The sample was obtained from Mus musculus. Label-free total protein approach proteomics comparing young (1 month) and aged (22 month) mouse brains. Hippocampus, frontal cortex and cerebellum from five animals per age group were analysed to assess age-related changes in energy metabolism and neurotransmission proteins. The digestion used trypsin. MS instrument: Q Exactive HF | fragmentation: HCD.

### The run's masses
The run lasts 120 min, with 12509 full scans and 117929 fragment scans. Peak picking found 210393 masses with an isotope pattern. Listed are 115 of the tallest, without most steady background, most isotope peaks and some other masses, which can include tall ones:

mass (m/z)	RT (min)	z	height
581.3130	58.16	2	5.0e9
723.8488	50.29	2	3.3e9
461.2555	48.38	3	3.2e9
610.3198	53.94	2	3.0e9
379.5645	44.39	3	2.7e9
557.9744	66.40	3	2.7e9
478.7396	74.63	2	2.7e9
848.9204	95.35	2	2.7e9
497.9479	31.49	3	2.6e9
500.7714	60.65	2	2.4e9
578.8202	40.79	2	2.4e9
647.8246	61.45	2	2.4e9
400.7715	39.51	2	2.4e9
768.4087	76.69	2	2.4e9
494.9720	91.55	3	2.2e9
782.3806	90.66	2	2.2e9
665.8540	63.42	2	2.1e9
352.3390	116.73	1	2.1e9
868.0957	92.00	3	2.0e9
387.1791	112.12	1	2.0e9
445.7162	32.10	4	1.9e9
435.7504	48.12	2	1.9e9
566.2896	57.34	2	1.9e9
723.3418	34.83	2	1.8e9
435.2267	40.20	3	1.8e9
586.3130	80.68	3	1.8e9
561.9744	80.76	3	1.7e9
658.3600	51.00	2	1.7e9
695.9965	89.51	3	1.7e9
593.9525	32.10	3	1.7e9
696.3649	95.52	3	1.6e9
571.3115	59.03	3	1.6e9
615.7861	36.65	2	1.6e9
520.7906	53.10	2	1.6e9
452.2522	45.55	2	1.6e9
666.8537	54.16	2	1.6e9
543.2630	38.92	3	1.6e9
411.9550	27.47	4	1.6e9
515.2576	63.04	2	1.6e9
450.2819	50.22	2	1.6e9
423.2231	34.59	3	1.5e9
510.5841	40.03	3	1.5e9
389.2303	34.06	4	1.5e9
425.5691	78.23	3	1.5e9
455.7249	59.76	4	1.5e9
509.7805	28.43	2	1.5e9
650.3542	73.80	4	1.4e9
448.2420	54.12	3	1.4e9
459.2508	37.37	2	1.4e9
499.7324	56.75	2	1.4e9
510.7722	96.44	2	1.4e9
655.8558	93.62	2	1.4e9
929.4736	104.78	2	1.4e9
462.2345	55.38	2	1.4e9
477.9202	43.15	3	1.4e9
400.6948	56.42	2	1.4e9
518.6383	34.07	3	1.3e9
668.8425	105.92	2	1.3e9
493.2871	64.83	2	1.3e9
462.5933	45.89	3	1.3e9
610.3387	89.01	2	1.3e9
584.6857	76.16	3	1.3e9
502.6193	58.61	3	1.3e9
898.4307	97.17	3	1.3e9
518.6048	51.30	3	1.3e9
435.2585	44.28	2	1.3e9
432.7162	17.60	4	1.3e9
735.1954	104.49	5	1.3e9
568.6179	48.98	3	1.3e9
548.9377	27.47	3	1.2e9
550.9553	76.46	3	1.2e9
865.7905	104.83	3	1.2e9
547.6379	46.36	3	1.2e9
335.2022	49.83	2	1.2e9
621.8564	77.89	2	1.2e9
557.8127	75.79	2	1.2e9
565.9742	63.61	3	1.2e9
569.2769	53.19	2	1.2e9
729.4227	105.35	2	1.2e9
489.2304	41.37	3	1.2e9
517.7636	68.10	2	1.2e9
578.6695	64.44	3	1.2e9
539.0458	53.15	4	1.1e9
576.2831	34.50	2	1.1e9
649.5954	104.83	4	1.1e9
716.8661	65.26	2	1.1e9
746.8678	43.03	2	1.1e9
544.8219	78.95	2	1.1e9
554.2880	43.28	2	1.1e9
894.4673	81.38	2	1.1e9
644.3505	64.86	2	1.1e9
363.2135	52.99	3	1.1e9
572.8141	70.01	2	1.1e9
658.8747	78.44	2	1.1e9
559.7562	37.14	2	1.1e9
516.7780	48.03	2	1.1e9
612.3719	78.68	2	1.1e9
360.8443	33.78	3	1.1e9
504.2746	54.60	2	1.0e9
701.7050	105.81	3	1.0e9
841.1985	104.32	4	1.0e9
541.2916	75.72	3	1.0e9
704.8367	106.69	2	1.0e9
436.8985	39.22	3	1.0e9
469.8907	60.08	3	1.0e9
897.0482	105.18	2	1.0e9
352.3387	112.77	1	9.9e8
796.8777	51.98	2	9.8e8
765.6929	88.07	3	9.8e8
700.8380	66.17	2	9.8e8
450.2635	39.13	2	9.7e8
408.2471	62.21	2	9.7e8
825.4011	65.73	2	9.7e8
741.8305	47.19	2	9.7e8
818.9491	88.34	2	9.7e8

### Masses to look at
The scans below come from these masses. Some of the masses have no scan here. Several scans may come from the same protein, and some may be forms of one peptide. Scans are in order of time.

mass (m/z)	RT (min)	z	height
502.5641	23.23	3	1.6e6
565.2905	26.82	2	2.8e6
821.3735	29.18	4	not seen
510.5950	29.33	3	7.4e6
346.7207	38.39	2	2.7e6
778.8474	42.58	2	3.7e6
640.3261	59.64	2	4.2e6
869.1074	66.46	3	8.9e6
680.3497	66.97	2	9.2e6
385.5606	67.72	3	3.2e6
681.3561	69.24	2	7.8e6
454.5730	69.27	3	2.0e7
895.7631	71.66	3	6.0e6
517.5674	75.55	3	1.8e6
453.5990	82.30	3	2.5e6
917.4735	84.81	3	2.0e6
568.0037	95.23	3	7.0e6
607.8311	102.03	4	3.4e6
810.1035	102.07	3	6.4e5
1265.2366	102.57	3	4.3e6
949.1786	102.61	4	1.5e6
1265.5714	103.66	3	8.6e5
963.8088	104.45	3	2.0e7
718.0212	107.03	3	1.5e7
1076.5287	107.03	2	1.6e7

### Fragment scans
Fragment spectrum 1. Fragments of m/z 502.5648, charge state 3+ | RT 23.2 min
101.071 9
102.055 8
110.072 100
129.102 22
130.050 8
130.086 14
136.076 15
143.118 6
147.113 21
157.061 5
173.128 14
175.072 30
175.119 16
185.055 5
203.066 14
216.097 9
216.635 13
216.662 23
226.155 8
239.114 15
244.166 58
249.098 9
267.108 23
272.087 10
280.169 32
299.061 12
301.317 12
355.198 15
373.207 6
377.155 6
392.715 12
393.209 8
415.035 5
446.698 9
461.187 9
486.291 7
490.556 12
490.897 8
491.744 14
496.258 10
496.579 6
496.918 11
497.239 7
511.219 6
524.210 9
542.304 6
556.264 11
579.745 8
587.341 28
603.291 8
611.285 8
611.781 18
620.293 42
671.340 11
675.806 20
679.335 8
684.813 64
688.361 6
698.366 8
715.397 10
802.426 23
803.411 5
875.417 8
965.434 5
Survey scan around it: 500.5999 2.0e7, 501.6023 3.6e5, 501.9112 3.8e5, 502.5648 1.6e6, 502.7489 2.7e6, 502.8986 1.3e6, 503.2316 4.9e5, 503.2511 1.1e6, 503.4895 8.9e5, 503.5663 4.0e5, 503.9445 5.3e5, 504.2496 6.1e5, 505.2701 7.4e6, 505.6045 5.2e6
Assignments: 175.12: y1 | 280.17: y4²⁺ | 491.74: y7²⁺ | 556.26: y8²⁺ | 620.29: y9²⁺ | 684.81: y10²⁺ | 267.11: b2 | 524.21: b4 | 542.30: y4-NH3 | 611.29: y9-H2O²⁺ | 611.78: y9-NH3²⁺ | 675.81: y10-H2O²⁺ | 249.10: b2-H2O | 377.16: b3-H2O | 239.11: a2 | 101.07: immonium Q | 102.06: immonium E | 110.07: immonium H | 136.08: immonium Y
Candidate: HEQEYMEVRER
ID confidence: very strong, 99%
Probable co-eluting peptide: DSSQTLEPK [z=2] - 147.11: y1 | 203.07: b2 | 244.17: y2 | 373.21: y3 | 486.29: y4 | 587.34: y5 | 715.40: y6 | 802.43: y7

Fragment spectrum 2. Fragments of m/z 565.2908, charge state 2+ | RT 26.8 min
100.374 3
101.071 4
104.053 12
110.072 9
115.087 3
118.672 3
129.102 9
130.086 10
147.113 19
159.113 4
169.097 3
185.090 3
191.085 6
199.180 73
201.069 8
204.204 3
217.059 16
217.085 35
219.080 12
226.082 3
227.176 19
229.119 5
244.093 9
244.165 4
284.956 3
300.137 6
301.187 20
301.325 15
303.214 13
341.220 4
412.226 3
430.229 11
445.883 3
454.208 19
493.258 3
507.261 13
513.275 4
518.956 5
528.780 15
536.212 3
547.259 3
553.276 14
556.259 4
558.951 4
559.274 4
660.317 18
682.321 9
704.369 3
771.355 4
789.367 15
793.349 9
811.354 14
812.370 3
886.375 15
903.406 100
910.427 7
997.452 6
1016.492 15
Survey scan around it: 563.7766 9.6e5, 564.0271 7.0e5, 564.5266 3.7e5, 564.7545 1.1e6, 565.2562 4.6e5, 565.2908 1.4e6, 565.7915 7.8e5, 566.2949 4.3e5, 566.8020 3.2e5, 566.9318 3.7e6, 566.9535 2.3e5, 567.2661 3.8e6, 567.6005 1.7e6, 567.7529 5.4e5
Assignments: 147.11: y1 | 244.17: y2 | 301.19: y3 | 430.23: y4 | 559.27: y5 | 660.32: y6 | 789.37: y7 | 903.41: y8 | 1016.49: y9 | 227.18: b2 | 341.22: b3 | 129.10: y1-H2O | 130.09: y1-NH3 | 771.36: y7-H2O | 886.38: y8-NH3 | 812.37: b7-NH3 | 199.18: a2 | 226.08: internal NE-H2O | 244.09: internal NE
Candidate: IINETEEGPK
ID confidence: very strong, 99%

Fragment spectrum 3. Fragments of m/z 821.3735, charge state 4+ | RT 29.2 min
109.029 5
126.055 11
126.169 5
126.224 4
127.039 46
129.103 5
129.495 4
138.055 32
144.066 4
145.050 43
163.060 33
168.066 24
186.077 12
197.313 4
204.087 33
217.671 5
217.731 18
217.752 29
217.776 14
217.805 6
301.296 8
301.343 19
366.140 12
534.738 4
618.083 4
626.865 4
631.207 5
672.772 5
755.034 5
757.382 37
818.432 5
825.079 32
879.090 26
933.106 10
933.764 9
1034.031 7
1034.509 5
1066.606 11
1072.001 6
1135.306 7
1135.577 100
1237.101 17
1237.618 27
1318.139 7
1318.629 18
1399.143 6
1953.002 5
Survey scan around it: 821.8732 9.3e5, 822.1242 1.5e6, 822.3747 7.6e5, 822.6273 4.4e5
Assignments: -
Candidate: unknown

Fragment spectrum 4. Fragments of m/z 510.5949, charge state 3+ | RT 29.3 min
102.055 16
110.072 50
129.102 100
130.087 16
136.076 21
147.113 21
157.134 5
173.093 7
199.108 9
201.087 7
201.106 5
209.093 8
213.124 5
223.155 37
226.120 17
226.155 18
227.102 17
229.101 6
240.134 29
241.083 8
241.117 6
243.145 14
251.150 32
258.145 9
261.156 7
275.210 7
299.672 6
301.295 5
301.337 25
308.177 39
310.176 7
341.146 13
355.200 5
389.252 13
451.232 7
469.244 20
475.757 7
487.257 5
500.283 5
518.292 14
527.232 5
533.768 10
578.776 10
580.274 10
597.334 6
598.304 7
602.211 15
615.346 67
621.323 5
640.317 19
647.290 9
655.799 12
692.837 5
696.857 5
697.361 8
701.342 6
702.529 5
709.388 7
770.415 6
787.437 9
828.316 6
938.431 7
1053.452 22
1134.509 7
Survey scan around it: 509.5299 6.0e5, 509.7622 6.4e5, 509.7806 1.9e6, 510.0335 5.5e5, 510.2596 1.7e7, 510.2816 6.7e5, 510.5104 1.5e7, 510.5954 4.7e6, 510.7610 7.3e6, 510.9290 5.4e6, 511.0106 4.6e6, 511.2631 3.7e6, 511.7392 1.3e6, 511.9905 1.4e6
Assignments: 147.11: y1 | 261.16: y2 | 787.44: y7 | 475.76: y8²⁺ | 640.32: y11²⁺ | 696.86: y12²⁺ | 251.15: b2 | 451.23: b4 | 226.12: b4²⁺ | 580.27: b5 | 578.78: b10²⁺ | 129.10: y1-H2O | 130.09: y1-NH3 | 243.15: y2-H2O | 770.42: y7-NH3 | 223.16: a2 | 102.06: immonium E | 110.07: immonium H | 136.08: immonium Y | 697.36: y12²⁺ 13C
Candidate: HLAEEYGERAINK
ID confidence: very strong, 99%
Probable co-eluting peptide: KEPKPEPMEEDLPENKK [z=4] - 258.15: b2 | 275.21: y2 | 355.20: b3 | 389.25: y3 | 518.29: y4 | 615.35: y5 | 709.39: b6

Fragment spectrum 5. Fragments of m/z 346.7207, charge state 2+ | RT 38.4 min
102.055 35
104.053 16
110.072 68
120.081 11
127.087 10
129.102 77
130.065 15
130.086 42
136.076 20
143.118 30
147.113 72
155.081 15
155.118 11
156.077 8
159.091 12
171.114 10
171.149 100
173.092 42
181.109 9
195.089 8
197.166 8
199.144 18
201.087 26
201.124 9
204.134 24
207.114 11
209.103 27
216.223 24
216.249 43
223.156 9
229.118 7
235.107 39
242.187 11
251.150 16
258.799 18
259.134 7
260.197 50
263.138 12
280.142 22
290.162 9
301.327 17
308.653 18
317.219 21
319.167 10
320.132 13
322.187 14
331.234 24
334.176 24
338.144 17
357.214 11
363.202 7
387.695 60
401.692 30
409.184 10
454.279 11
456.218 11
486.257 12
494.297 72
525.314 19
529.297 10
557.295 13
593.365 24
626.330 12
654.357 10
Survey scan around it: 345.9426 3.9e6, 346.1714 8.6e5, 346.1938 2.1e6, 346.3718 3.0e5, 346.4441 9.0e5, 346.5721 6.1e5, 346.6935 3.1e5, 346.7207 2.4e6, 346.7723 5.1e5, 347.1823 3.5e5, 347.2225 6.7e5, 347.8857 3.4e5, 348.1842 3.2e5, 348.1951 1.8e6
Assignments: -
Candidate: unidentified

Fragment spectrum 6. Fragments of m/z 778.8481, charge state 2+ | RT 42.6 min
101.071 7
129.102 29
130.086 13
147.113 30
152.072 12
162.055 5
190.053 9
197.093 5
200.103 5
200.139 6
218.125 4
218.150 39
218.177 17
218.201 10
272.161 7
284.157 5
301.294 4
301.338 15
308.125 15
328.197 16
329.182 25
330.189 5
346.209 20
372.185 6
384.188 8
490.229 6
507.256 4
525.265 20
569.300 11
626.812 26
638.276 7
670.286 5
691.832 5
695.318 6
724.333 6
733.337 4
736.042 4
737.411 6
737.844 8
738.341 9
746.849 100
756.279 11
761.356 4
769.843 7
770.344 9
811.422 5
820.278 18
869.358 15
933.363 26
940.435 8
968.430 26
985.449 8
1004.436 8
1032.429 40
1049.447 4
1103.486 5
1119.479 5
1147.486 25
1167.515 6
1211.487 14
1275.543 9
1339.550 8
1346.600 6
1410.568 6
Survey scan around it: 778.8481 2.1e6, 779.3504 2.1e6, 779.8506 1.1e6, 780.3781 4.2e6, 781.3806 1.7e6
Assignments: -
Candidate: no reliable match

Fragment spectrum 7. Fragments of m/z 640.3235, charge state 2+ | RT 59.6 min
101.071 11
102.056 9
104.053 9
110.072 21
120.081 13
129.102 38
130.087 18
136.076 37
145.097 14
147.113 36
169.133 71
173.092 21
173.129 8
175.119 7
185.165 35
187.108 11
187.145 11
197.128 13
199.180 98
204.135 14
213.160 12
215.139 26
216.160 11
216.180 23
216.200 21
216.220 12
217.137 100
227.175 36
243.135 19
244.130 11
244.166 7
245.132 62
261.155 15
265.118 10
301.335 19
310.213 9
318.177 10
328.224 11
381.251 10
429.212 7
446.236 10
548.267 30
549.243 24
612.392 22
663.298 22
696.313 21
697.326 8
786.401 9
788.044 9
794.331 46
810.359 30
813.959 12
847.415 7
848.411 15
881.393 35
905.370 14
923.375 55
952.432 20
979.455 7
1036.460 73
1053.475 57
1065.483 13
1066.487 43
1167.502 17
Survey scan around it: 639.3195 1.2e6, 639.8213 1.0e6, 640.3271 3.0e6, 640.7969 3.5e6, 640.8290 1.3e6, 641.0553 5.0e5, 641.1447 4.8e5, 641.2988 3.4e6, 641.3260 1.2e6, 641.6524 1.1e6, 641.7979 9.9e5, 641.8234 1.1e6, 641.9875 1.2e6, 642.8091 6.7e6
Assignments: 147.11: y1 | 204.14: y2 | 318.18: y3 | 446.24: y4 | 549.24: y5 | 696.31: y6 | 810.36: y7 | 881.39: y8 | 952.43: y9 | 1053.48: y10 | 227.18: b2 | 328.22: b3 | 129.10: y1-H2O | 130.09: y1-NH3 | 187.11: y2-NH3 | 429.21: y4-NH3 | 1036.46: y10-NH3 | 310.21: b3-H2O | 381.25: b4-H2O | 199.18: a2 | 244.13: internal TAA | 101.07: immonium Q | 120.08: immonium F
Candidate: LITAANFCQNGK
ID confidence: strong, 90%
Probable co-eluting peptide: LMIEMDGTENK [z=2] - 245.13: b2 | 261.16: y2 | 548.27: y5 | 663.30: y6 | 794.33: y7 | 923.38: y8 | 1167.50: y10

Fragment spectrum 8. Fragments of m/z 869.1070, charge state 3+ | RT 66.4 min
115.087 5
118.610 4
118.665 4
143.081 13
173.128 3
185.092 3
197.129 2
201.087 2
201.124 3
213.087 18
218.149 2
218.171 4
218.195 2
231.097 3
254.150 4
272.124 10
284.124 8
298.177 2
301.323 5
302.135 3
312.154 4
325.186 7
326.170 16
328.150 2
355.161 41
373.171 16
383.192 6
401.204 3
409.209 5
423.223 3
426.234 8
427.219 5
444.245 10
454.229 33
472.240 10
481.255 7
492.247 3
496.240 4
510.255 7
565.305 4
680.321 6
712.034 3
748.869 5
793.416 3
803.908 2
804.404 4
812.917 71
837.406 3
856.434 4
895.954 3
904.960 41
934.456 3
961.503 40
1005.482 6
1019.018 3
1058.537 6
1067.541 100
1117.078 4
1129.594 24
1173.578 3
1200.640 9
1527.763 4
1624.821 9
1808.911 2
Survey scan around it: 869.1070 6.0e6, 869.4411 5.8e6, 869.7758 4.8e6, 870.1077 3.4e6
Assignments: 793.42: y7 | 961.50: y9 | 481.26: y9²⁺ | 1129.59: y11 | 565.31: y11²⁺ | 1200.64: y12 | 1527.76: y15 | 1624.82: y16 | 812.92: y16²⁺ | 856.43: y17²⁺ | 1808.91: y18 | 904.96: y18²⁺ | 1019.02: y20²⁺ | 1067.54: y21²⁺ | 1117.08: y22²⁺ | 143.08: b2 | 272.12: b3 | 373.17: b4 | 472.24: b5 | 803.91: y16-H2O²⁺ | 804.40: y16-NH3²⁺ | 895.95: y18-H2O²⁺ | 1058.54: y21-H2O²⁺ | 355.16: b4-H2O | 454.23: b5-H2O | 115.09: a2 | 444.25: a5 | 173.13: internal TV-CO | 185.09: internal PS | 197.13: internal VP | 201.09: internal AE | 201.12: internal TV | 213.09: internal PD | 231.10: internal ET | 284.12: internal AET-H2O | 298.18: internal TVP | 302.14: internal AET | 312.15: internal VPD | 326.17: internal PDL | 328.15: internal PTE | 383.19: internal SPPT | 401.20: internal AETV | 423.22: internal PDLP | 427.22: internal ETVP | 496.24: internal PPTEA | 510.26: internal PDLPS
Candidate: AAETVPDLPSPPTEAPAPASNTSTRK
ID confidence: very strong, 99%

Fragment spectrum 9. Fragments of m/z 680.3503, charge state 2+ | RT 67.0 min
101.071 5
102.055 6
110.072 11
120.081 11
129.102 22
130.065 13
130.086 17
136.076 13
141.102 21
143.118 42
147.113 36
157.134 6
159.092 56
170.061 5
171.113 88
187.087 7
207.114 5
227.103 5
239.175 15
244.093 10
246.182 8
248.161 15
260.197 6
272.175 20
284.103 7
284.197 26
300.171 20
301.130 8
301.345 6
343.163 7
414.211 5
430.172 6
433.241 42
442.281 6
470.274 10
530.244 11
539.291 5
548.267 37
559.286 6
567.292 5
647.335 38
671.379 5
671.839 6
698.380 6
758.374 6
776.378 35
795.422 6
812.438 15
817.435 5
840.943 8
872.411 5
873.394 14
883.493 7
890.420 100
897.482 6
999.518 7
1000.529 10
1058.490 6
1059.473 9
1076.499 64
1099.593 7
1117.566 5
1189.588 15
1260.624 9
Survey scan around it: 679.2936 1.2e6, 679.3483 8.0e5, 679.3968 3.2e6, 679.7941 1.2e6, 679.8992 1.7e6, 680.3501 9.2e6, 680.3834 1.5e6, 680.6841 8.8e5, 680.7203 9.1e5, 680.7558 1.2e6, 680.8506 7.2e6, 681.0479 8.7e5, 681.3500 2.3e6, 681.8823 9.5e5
Assignments: 147.11: y1 | 248.16: y2 | 433.24: y4 | 548.27: y5 | 647.34: y6 | 776.38: y7 | 890.42: y8 | 1076.50: y9 | 1189.59: y10 | 1260.62: y11 | 171.11: b2 | 284.20: b3 | 470.27: b4 | 129.10: y1-H2O | 130.09: y1-NH3 | 758.37: y7-H2O | 872.41: y8-H2O | 873.39: y8-NH3 | 1058.49: y9-H2O | 1059.47: y9-NH3 | 530.24: y9-NH3²⁺ | 567.29: b5-NH3 | 143.12: a2 | 442.28: a4 | 671.84: parent-NH3²⁺ | 244.09: internal NE | 272.18: internal LW-CO | 300.17: internal LW | 301.13: internal WN | 343.16: internal NEV | 414.21: internal LWN | 430.17: internal WNE | 101.07: immonium Q | 102.06: immonium E | 159.09: immonium W
Candidate: VALWNEVDGQTK
ID confidence: very strong, 99%

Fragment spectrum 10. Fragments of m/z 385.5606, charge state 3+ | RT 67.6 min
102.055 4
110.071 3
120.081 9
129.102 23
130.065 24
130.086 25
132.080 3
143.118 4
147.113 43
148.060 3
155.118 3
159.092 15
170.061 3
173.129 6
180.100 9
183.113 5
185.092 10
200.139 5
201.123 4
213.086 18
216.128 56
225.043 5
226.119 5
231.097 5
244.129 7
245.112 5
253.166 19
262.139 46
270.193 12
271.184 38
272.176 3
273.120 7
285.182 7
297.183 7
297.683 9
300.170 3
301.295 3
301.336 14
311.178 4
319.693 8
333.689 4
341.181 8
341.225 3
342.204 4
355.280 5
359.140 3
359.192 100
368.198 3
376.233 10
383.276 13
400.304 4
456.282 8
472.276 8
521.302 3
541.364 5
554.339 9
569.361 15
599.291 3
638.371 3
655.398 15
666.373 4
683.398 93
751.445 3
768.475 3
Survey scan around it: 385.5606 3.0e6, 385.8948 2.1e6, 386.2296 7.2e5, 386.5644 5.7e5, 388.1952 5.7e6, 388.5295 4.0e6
Assignments: 147.11: y1 | 262.14: y2 | 359.19: y3 | 180.10: y3²⁺ | 472.28: y4 | 521.30: y8²⁺ | 270.19: b2 | 383.28: b3 | 569.36: b4 | 285.18: b4²⁺ | 683.40: b5 | 342.20: b5²⁺ | 129.10: y1-H2O | 130.09: y1-NH3 | 244.13: y2-H2O | 245.11: y2-NH3 | 341.18: y3-H2O | 253.17: b2-NH3 | 666.37: b5-NH3 | 333.69: b5-NH3²⁺ | 355.28: a3 | 541.36: a4 | 185.09: internal PD-CO | 213.09: internal PD | 272.18: internal LW-CO | 300.17: internal LW | 159.09: immonium W
Candidate: LRLWNIPDK
ID confidence: very strong, 99%

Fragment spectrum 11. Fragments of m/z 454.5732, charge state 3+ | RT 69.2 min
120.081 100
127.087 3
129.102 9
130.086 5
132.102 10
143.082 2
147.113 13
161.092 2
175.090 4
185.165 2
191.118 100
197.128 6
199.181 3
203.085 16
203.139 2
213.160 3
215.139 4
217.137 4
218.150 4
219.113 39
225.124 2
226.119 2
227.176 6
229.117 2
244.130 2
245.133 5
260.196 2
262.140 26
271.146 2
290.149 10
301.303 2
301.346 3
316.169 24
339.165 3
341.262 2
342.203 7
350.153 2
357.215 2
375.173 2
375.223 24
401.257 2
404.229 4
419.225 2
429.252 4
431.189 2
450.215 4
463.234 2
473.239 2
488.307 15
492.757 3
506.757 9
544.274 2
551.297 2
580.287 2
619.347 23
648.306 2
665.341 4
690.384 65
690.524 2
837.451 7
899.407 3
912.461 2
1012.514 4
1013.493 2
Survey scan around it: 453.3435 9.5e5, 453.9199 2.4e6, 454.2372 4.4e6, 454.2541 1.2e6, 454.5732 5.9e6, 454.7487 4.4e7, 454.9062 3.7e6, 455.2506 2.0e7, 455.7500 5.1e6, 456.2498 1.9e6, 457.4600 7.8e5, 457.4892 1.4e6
Assignments: 132.10: y1 | 203.14: y2 | 450.22: b8²⁺ | 1012.51: b9 | 506.76: b9²⁺ | 580.29: b10²⁺ | 120.08: immonium F
Candidate: KPERSDDALFAL
ID confidence: strong, 90%
Probable co-eluting peptide: AFAMIIDK [z=2] - 147.11: y1 | 219.11: b2 | 262.14: y2 | 290.15: b3 | 375.22: y3 | 488.31: y4 | 619.35: y5 | 690.38: y6 | 837.45: y7

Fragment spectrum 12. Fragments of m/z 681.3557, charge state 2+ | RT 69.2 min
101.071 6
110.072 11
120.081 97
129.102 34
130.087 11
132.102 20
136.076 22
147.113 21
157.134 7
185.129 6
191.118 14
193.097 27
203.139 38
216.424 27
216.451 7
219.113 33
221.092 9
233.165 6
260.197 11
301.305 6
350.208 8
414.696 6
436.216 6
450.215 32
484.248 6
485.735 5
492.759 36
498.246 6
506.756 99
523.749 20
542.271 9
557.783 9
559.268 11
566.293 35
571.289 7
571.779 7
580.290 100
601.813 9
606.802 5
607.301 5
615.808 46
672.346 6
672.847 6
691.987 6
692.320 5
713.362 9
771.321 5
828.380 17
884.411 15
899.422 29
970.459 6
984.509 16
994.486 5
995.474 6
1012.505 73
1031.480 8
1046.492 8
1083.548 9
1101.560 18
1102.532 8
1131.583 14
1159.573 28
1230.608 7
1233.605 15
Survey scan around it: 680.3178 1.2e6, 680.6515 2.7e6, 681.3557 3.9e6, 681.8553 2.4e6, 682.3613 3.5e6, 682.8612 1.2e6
Same neutral mass as scan 11, at another charge and at about the same time. The peaks in common include that scan's b8²⁺, b9, b9²⁺, b10²⁺, y1 and y2.
Assignments: 132.10: y1 | 203.14: y2 | 350.21: y3 | 1233.61: y11 | 713.36: b6 | 828.38: b7 | 414.70: b7²⁺ | 899.42: b8 | 450.22: b8²⁺ | 1012.51: b9 | 506.76: b9²⁺ | 1159.57: b10 | 580.29: b10²⁺ | 1230.61: b11 | 615.81: b11²⁺ | 185.13: y2-H2O | 994.49: b9-H2O | 995.47: b9-NH3 | 498.25: b9-NH3²⁺ | 571.29: b10-H2O²⁺ | 571.78: b10-NH3²⁺ | 606.80: b11-H2O²⁺ | 607.30: b11-NH3²⁺ | 984.51: a9 | 1131.58: a10 | 672.35: parent-H2O²⁺ | 672.85: parent-NH3²⁺ | 191.12: internal FA-CO | 219.11: internal FA | 120.08: immonium F
Candidate: KPERSDDALFAL
ID confidence: very strong, 99%

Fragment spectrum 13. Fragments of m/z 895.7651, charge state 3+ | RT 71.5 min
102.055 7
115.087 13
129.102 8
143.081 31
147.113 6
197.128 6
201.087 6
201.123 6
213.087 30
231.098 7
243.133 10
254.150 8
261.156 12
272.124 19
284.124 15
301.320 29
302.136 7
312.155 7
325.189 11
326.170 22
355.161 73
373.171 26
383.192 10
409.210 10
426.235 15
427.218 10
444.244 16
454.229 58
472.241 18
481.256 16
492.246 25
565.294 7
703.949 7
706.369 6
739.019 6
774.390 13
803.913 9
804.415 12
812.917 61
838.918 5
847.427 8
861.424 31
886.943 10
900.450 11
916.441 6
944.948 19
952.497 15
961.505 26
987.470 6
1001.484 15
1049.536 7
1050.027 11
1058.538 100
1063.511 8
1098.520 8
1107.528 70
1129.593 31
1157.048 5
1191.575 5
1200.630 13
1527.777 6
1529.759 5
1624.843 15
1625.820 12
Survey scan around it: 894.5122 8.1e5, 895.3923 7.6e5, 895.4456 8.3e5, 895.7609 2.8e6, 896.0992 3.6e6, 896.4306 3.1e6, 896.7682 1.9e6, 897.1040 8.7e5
Relative to scan 8, the neutral mass is about 79.97 Da heavier. The peaks in common include that scan's b5, y9, y9²⁺, y11, y12, y15, y16 and y16²⁺. Shifted by that mass, divided by the ion's charge: scan 8's y18²⁺ to 944.95, y21²⁺ to 1107.53, y22²⁺ to 1157.05.
Assignments: 147.11: y1 | 961.51: y9 | 481.26: y9²⁺ | 1129.59: y11 | 1200.63: y12 | 1527.78: y15 | 1624.84: y16 | 812.92: y16²⁺ | 944.95: y18²⁺ | 1001.48: y19²⁺ | 1107.53: y21²⁺ | 1157.05: y22²⁺ | 143.08: b2 | 272.12: b3 | 373.17: b4 | 472.24: b5 | 129.10: y1-H2O | 847.43: y8-NH3 | 803.91: y16-H2O²⁺ | 952.50: y19-H3PO4²⁺ | 1058.54: y21-H3PO4²⁺ | 1098.52: y21-H2O²⁺ | 355.16: b4-H2O | 454.23: b5-H2O | 115.09: a2 | 444.24: a5 | 197.13: internal VP | 201.09: internal AE | 201.12: internal TV | 213.09: internal PD | 231.10: internal ET | 284.12: internal AET-H2O | 302.14: internal AET | 312.16: internal VPD | 326.17: internal PDL | 427.22: internal ETVP | 102.06: immonium E | 804.42: y16-H2O²⁺ 13C
Candidate: AAETVPDLPS(+79.97)PPTEAPAPASNTSTRK
ID confidence: strong, 90%

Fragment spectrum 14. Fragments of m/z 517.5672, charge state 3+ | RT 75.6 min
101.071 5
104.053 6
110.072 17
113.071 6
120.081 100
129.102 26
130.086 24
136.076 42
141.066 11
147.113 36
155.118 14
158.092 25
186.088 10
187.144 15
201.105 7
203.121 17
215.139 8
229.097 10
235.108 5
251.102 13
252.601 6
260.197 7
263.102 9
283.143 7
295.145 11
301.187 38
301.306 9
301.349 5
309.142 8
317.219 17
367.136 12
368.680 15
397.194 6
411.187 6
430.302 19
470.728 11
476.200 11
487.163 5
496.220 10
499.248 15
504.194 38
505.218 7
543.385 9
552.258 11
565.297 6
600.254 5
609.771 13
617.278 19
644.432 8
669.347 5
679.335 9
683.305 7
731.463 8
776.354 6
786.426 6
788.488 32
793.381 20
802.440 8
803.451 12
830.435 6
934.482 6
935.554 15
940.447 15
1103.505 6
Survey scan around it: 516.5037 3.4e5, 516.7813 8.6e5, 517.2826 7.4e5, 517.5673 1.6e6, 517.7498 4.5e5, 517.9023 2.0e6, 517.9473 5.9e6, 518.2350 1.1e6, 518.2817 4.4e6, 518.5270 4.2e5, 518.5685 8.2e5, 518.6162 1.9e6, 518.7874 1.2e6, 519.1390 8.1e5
Assignments: 147.11: y1 | 565.30: y4 | 679.34: y5 | 793.38: y6 | 397.19: y6²⁺ | 940.45: y7 | 470.73: y7²⁺ | 1103.51: y8 | 552.26: y8²⁺ | 609.77: y9²⁺ | 683.31: y10²⁺ | 186.09: b2 | 129.10: y1-H2O | 130.09: y1-NH3 | 776.35: y6-NH3 | 158.09: a2 | 104.05: immonium M | 120.08: immonium F | 136.08: immonium Y
Candidate: NAFDYFNNMRMK
ID confidence: very strong, 99%
Probable co-eluting peptide: DNHHLFGSTLLGIK [z=3] - 260.20: y2 | 317.22: y3 | 367.14: b3 | 430.30: y4 | 504.19: b4 | 543.39: y5 | 617.28: b5 | 644.43: y6 | 731.46: y7 | 788.49: y8 | 935.55: y9

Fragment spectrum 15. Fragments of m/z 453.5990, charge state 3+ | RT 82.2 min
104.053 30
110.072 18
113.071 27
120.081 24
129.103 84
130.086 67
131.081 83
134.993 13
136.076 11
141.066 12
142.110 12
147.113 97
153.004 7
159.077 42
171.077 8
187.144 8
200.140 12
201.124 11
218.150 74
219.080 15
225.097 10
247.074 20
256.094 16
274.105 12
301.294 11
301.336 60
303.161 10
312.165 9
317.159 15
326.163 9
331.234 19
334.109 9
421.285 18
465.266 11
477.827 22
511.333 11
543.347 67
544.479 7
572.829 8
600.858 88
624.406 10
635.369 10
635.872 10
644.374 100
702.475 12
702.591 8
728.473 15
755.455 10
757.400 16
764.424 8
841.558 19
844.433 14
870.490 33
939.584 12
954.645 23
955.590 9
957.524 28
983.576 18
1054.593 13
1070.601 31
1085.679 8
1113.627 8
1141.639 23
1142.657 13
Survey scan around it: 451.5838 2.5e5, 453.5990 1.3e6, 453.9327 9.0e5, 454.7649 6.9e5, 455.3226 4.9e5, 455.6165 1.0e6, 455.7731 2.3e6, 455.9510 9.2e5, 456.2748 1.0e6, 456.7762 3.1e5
Assignments: 147.11: y1 | 218.15: y2 | 331.23: y3 | 728.47: y6 | 841.56: y7 | 421.29: y7²⁺ | 954.65: y8 | 477.83: y8²⁺ | 1085.68: y9 | 543.35: y9²⁺ | 600.86: y10²⁺ | 644.37: y11²⁺ | 159.08: b2 | 274.11: b3 | 1141.64: b10 | 129.10: y1-H2O | 130.09: y1-NH3 | 200.14: y2-H2O | 201.12: y2-NH3 | 635.37: y11-H2O²⁺ | 635.87: y11-NH3²⁺ | 141.07: b2-H2O | 256.09: b3-H2O | 131.08: a2 | 219.08: internal DM-CO | 247.07: internal DM | 334.11: internal SDM | 511.33: internal LIRQ | 104.05: immonium M
Candidate: ASDMLIRQLLAK
ID confidence: very strong, 99%

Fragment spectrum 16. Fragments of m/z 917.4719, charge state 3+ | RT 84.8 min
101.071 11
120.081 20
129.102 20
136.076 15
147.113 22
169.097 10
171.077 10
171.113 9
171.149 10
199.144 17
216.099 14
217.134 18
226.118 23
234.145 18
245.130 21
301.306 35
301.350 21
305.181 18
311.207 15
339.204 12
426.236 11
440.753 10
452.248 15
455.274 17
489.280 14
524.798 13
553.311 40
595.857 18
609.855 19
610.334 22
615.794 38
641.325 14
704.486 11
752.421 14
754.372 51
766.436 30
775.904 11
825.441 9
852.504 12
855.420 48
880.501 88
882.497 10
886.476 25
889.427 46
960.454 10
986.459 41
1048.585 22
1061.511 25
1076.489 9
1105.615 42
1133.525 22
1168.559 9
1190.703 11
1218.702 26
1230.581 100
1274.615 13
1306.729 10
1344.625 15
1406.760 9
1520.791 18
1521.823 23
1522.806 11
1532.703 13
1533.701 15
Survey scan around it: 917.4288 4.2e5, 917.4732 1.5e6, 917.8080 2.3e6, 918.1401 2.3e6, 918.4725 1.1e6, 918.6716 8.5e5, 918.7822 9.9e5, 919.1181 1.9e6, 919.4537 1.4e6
Assignments: 147.11: y1 | 234.15: y2 | 305.18: y3 | 452.25: y4 | 754.37: y8 | 855.42: y9 | 986.46: y10 | 1133.53: y11 | 1230.58: y12 | 615.79: y12²⁺ | 1344.63: y13 | 1532.70: y15 | 171.11: b2 | 455.27: b4 | 880.50: b8 | 440.75: b8²⁺ | 489.28: b9²⁺ | 1048.59: b10 | 524.80: b10²⁺ | 1105.62: b11 | 553.31: b11²⁺ | 1218.70: b12 | 609.86: b12²⁺ | 1406.76: b14 | 129.10: y1-H2O | 852.50: a8 | 1190.70: a12 | 169.10: internal PA | 216.10: internal SQ | 217.13: internal PF-CO | 226.12: internal QP | 245.13: internal PF | 339.20: internal PAGI | 426.24: internal PLSQ | 101.07: immonium Q | 120.08: immonium F | 1533.70: y15 13C
Candidate: LGQRPLSQPAGISTNPFMTGSSAFASK
ID confidence: very strong, 99%

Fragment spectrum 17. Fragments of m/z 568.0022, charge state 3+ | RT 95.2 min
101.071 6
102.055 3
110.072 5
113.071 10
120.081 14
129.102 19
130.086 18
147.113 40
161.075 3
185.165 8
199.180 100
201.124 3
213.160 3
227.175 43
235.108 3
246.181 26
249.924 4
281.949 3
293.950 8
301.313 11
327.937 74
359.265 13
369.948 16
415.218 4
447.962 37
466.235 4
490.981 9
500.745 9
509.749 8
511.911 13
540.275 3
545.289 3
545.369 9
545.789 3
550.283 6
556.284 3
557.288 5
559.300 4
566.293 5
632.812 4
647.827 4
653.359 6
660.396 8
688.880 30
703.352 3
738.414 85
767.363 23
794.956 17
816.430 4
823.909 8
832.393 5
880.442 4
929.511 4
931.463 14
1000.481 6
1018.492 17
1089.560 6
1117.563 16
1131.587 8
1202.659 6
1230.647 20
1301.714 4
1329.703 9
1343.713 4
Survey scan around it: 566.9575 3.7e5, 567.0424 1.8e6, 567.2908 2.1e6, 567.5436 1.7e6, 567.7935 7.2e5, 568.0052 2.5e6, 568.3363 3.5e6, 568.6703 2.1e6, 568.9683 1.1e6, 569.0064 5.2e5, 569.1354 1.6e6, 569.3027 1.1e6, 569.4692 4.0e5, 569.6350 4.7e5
Assignments: 147.11: y1 | 246.18: y2 | 359.27: y3 | 545.37: y5 | 660.40: y6 | 653.36: y11²⁺ | 688.88: y12²⁺ | 738.41: y13²⁺ | 794.96: y14²⁺ | 227.18: b2 | 929.51: b8 | 129.10: y1-H2O | 130.09: y1-NH3 | 199.18: a2 | 185.17: internal LV-CO | 213.16: internal LV | 415.22: internal IDSV | 120.08: immonium F
Candidate: LLVANRDFIDSVLVK
ID confidence: very strong, 99%

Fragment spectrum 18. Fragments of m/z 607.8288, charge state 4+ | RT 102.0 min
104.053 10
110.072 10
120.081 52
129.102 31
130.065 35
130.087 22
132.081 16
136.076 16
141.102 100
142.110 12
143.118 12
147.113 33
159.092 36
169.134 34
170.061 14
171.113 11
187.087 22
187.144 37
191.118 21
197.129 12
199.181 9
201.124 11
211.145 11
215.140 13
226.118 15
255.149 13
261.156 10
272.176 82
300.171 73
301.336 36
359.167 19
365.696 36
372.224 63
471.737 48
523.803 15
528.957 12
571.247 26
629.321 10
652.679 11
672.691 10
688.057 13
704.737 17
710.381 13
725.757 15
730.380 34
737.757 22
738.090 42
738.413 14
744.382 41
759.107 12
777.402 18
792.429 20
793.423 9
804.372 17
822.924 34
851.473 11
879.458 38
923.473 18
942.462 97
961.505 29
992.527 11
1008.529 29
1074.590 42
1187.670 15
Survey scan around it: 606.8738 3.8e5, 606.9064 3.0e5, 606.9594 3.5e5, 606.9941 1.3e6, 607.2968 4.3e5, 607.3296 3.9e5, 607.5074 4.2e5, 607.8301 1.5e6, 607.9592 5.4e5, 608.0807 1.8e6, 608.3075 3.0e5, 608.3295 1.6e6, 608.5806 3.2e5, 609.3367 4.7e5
Assignments: 147.11: y1 | 372.22: y3 | 730.38: y6 | 365.70: y6²⁺ | 942.46: y8 | 471.74: y8²⁺ | 792.43: y14²⁺ | 923.47: y16²⁺ | 1008.53: y18²⁺ | 672.69: y18³⁺ | 710.38: y19³⁺ | 300.17: b2 | 129.10: y1-H2O | 130.09: y1-NH3 | 272.18: a2 | 359.17: internal DSR | 571.25: internal PDSRD | 120.08: immonium F | 159.09: immonium W
Candidate: IWLGLFDARTSLIPDSRDPQK
ID confidence: strong, 90%

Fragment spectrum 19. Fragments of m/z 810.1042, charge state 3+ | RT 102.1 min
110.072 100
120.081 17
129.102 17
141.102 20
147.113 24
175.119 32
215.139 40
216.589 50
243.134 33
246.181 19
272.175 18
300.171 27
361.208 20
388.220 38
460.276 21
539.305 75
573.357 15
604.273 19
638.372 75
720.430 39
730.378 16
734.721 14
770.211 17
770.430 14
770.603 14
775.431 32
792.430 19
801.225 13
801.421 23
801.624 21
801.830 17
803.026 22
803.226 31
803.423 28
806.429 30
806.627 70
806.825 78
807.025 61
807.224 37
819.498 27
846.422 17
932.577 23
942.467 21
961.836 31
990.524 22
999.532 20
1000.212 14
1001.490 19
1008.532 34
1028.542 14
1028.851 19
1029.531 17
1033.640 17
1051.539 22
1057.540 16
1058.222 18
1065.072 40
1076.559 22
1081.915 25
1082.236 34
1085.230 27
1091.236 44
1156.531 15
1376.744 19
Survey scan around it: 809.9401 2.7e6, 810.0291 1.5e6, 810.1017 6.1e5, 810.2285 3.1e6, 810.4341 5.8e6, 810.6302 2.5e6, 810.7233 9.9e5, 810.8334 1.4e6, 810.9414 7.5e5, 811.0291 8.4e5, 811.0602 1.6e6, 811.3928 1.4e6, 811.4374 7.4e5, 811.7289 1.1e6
Same neutral mass as scan 18, in a different charge state and at about the same time. The peaks in common include scan 18's b2, y1, y6, y8, y14²⁺ and y18²⁺.
Assignments: 147.11: y1 | 730.38: y6 | 942.47: y8 | 792.43: y14²⁺ | 1008.53: y18²⁺ | 1065.07: y19²⁺ | 300.17: b2 | 129.10: y1-H2O | 999.53: y18-H2O²⁺ | 272.18: a2 | 120.08: immonium F
Candidate: IWLGLFDARTSLIPDSRDPQK
ID confidence: strong, 90%

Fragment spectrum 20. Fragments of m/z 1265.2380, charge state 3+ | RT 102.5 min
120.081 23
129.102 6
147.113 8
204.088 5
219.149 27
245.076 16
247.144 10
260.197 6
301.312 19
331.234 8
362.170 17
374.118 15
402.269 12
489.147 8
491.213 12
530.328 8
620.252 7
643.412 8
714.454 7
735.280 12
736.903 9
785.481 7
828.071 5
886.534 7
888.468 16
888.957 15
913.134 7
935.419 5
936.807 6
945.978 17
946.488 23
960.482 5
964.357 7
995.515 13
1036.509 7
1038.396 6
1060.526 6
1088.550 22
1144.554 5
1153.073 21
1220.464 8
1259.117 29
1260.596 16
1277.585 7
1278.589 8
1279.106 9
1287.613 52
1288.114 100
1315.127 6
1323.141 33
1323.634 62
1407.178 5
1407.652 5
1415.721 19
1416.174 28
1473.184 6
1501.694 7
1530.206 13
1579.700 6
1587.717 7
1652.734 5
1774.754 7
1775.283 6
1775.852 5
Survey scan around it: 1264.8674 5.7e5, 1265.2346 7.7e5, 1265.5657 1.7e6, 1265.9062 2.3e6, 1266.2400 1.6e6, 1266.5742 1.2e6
Assignments: 147.11: y1 | 260.20: y2 | 331.23: y3 | 402.27: y4 | 530.33: y5 | 643.41: y6 | 714.45: y7 | 785.48: y8 | 886.53: y9 | 736.90: y14²⁺ | 888.47: y17²⁺ | 945.98: y18²⁺ | 995.52: y19²⁺ | 1088.55: y21²⁺ | 1153.07: y22²⁺ | 1259.12: y24²⁺ | 1287.61: y25²⁺ | 1323.14: y26²⁺ | 1473.18: y29²⁺ | 1501.69: y30²⁺ | 1530.21: y31²⁺ | 1587.72: y32²⁺ | 247.14: b2 | 362.17: b3 | 491.21: b4 | 620.25: b5 | 735.28: b6 | 964.36: b9 | 1220.46: b12 | 129.10: y1-H2O | 1144.55: y22-NH3²⁺ | 1278.59: y25-H2O²⁺ | 1279.11: y25-NH3²⁺ | 1407.18: y28-NH3²⁺ | 219.15: a2 | 245.08: internal DE | 374.12: internal DEE | 489.15: internal DEED | 120.08: immonium F | 946.49: y18²⁺ 13C | 1288.11: y25²⁺ 13C | 1323.63: y26²⁺ 13C
Candidate: FVDEEDGGDGQAGPDEGEVDSCLRQGNMTAALQAALK
ID confidence: very strong, 99%

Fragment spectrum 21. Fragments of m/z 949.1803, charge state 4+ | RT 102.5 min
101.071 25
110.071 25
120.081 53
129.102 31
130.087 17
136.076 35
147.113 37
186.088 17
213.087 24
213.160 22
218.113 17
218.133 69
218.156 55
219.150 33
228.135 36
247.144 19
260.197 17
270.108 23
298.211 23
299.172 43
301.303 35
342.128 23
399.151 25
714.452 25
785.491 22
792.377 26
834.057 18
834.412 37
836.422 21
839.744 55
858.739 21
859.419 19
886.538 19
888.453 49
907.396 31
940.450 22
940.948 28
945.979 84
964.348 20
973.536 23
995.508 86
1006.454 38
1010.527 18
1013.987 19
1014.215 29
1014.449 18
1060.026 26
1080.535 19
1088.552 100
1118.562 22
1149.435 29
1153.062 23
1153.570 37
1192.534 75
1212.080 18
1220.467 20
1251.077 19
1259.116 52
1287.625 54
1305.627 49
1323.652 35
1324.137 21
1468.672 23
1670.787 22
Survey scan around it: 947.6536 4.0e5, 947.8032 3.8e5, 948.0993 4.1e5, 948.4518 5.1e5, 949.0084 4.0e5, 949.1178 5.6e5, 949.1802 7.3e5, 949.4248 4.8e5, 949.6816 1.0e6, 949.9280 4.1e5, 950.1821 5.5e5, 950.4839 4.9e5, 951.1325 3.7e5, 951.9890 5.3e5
Same neutral mass as scan 20, at another charge and at about the same time. Shared peaks include that scan's y9, y17²⁺, y18²⁺, y19²⁺, y21²⁺, y22²⁺, y24²⁺ and y25²⁺.
Assignments: 147.11: y1 | 260.20: y2 | 714.45: y7 | 785.49: y8 | 886.54: y9 | 888.45: y17²⁺ | 945.98: y18²⁺ | 995.51: y19²⁺ | 1060.03: y20²⁺ | 1088.55: y21²⁺ | 1153.06: y22²⁺ | 1259.12: y24²⁺ | 839.74: y24³⁺ | 1287.63: y25²⁺ | 858.74: y25³⁺ | 247.14: b2 | 964.35: b9 | 1149.44: b11 | 1220.47: b12 | 129.10: y1-H2O | 130.09: y1-NH3 | 836.42: y16-NH3²⁺ | 219.15: a2 | 186.09: internal GQ | 213.09: internal PD | 270.11: internal GPD | 342.13: internal PDE | 399.15: internal GPDE | 101.07: immonium Q | 120.08: immonium F | 1153.57: y22²⁺ 13C
Candidate: FVDEEDGGDGQAGPDEGEVDSCLRQGNMTAALQAALK
ID confidence: strong, 90%

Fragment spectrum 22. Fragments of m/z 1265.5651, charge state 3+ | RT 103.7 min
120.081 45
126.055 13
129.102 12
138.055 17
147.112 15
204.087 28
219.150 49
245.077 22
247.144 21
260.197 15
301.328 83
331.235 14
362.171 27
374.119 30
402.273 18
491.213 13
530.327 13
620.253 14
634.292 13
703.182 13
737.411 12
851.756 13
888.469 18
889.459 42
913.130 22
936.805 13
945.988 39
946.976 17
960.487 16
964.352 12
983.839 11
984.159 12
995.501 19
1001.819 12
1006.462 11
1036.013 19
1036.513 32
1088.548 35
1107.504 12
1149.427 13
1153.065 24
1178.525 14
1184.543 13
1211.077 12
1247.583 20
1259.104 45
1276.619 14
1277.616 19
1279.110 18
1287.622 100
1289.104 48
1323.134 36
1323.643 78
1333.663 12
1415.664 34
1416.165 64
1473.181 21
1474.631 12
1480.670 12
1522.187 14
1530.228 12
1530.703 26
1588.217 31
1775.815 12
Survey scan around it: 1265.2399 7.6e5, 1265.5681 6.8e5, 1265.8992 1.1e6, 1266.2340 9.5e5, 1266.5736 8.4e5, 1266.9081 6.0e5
Compared with scan 20, this peptide measures about 0.98 Da heavier. Recurring here: that scan's y17²⁺, y18²⁺, y19²⁺, y21²⁺, y22²⁺, y24²⁺, y25²⁺ and y26²⁺. Shifted by that mass, divided by the ion's charge: scan 20's y31²⁺ to 1530.70, y32²⁺ to 1588.22.
Assignments: 147.11: y1 | 260.20: y2 | 331.24: y3 | 402.27: y4 | 530.33: y5 | 888.47: y17²⁺ | 945.99: y18²⁺ | 995.50: y19²⁺ | 1088.55: y21²⁺ | 1153.07: y22²⁺ | 1259.10: y24²⁺ | 1287.62: y25²⁺ | 1323.13: y26²⁺ | 1416.17: y28²⁺ | 1530.70: y31²⁺ | 1588.22: y32²⁺ | 247.14: b2 | 362.17: b3 | 491.21: b4 | 620.25: b5 | 964.35: b9 | 129.10: y1-H2O | 1279.11: y25-NH3²⁺ | 1522.19: y31-NH3²⁺ | 219.15: a2 | 245.08: internal DE | 374.12: internal DEE | 120.08: immonium F | 1323.64: y26²⁺ 13C
Candidate: FVDEEDGGDGQ(+0.98)AGPDEGEVDSCLRQGNMTAALQAALK
ID confidence: weak, 55%
Not ruled out: FVDEEDGGDGQAGPDEGEVDSCLRQGNMTAALQAALK selected as M+1 - very weak, 35%

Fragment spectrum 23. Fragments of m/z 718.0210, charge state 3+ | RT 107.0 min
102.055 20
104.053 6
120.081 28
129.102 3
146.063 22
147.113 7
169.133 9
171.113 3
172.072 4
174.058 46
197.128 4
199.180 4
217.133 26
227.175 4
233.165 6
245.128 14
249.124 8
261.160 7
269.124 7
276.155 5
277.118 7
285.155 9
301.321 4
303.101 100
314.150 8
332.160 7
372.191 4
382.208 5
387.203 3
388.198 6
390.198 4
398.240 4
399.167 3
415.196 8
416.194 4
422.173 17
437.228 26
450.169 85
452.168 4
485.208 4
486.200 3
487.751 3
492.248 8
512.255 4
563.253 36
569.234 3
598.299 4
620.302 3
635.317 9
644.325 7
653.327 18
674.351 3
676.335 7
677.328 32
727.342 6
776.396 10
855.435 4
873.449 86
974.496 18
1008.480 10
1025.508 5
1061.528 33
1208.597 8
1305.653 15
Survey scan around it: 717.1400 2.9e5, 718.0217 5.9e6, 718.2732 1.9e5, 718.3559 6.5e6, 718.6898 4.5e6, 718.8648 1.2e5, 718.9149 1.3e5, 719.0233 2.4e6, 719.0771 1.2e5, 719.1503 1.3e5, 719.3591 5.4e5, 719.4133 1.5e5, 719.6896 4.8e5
Assignments: 147.11: y1 | 276.16: y2 | 492.25: y4 | 620.30: y5 | 677.33: y6 | 776.40: y7 | 873.45: y8 | 437.23: y8²⁺ | 974.50: y9 | 487.75: y9²⁺ | 1061.53: y10 | 1208.60: y11 | 1305.65: y12 | 653.33: y12²⁺ | 174.06: b1 | 303.10: b2 | 450.17: b3 | 563.25: b4 | 676.34: b5 | 129.10: y1-H2O | 855.44: y8-H2O | 644.33: y12-H2O²⁺ | 146.06: a1 | 422.17: a3 | 169.13: internal PV-CO | 171.11: internal LG | 172.07: internal GN | 197.13: internal PV | 199.18: internal LL-CO | 217.13: internal PF-CO | 227.18: internal LL | 233.17: internal FL-CO | 245.13: internal PF | 249.12: internal EF-CO | 261.16: internal FL | 269.12: internal GNP | 277.12: internal EF | 285.16: internal LGN | 314.15: internal PFS-H2O | 332.16: internal PFS | 382.21: internal LGNP | 398.24: internal LLGN | 416.19: internal GNPF | 598.30: internal PVGQCL | 102.06: immonium E | 104.05: immonium M | 120.08: immonium F
Candidate: (+42.01)-MEFLLGNPFSTPVGQCLEK
ID confidence: very strong, 99%

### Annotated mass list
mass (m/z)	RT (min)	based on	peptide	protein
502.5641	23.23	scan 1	HEQEYMEVRER	Tmed2
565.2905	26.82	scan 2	IINETEEGPK	Tom1l2 (or a close relative)
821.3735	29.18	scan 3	no label	-
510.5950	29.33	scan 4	HLAEEYGERAINK	Wdr44
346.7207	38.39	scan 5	no label	-
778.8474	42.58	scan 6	no label	-
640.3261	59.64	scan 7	LITAANFCQNGK	Wdr44
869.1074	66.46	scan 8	AAETVPDLPSPPTEAPAPASNTSTRK	Tom1l2
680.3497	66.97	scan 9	VALWNEVDGQTK	Wdr44
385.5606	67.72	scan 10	LRLWNIPDK	Wdr44
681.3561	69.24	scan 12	KPERSDDALFAL	Tom1l2
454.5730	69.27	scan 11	KPERSDDALFAL	Tom1l2
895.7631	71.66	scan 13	AAETVPDLPS(+79.97)PPTEAPAPASNTSTRK	Tom1l2
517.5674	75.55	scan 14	NAFDYFNNMRMK	Wdr44
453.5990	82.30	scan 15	ASDMLIRQLLAK	Rbm25
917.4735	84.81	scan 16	LGQRPLSQPAGISTNPFMTGSSAFASK	Agfg2
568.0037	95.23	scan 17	LLVANRDFIDSVLVK	Tom1l2
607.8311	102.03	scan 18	IWLGLFDARTSLIPDSRDPQK	Agfg2
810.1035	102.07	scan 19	IWLGLFDARTSLIPDSRDPQK	Agfg2
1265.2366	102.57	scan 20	FVDEEDGGDGQAGPDEGEVDSCLRQGNMTAALQAALK	Arpc5
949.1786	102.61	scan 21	FVDEEDGGDGQAGPDEGEVDSCLRQGNMTAALQAALK	Arpc5
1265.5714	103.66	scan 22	FVDEEDGGDGQ(+0.98)AGPDEGEVDSCLRQGNMTAALQAALK (uncertain)	Arpc5
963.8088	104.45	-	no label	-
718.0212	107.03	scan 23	(+42.01)-MEFLLGNPFSTPVGQCLEK	Tom1l2
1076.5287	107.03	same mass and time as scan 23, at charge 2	(+42.01)-MEFLLGNPFSTPVGQCLEK	Tom1l2

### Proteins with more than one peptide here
- Scans 2, 8, 11, 12, 13, 17 and 23: 5 peptides of TOM1-like protein 2 (Tom1l2, Q5SRX1). These scans cover residues 1-19, 39-48, 87-101 and 470-507 of its 507 residues. 1 of the peptides could also come from a close relative.
- Scans 4, 7, 9, 10 and 14: 5 peptides of WD repeat-containing protein 44 (Wdr44, Q6NVE8). These scans cover residues 443-455, 544-555, 674-682 and 684-707 of its 915 residues.
- Scans 16, 18 and 19: 2 peptides of Arf-GAP domain and FG repeat-containing protein 2 (Agfg2, Q80WC7). These scans cover residues 110-130 and 445-471 of its 479 residues.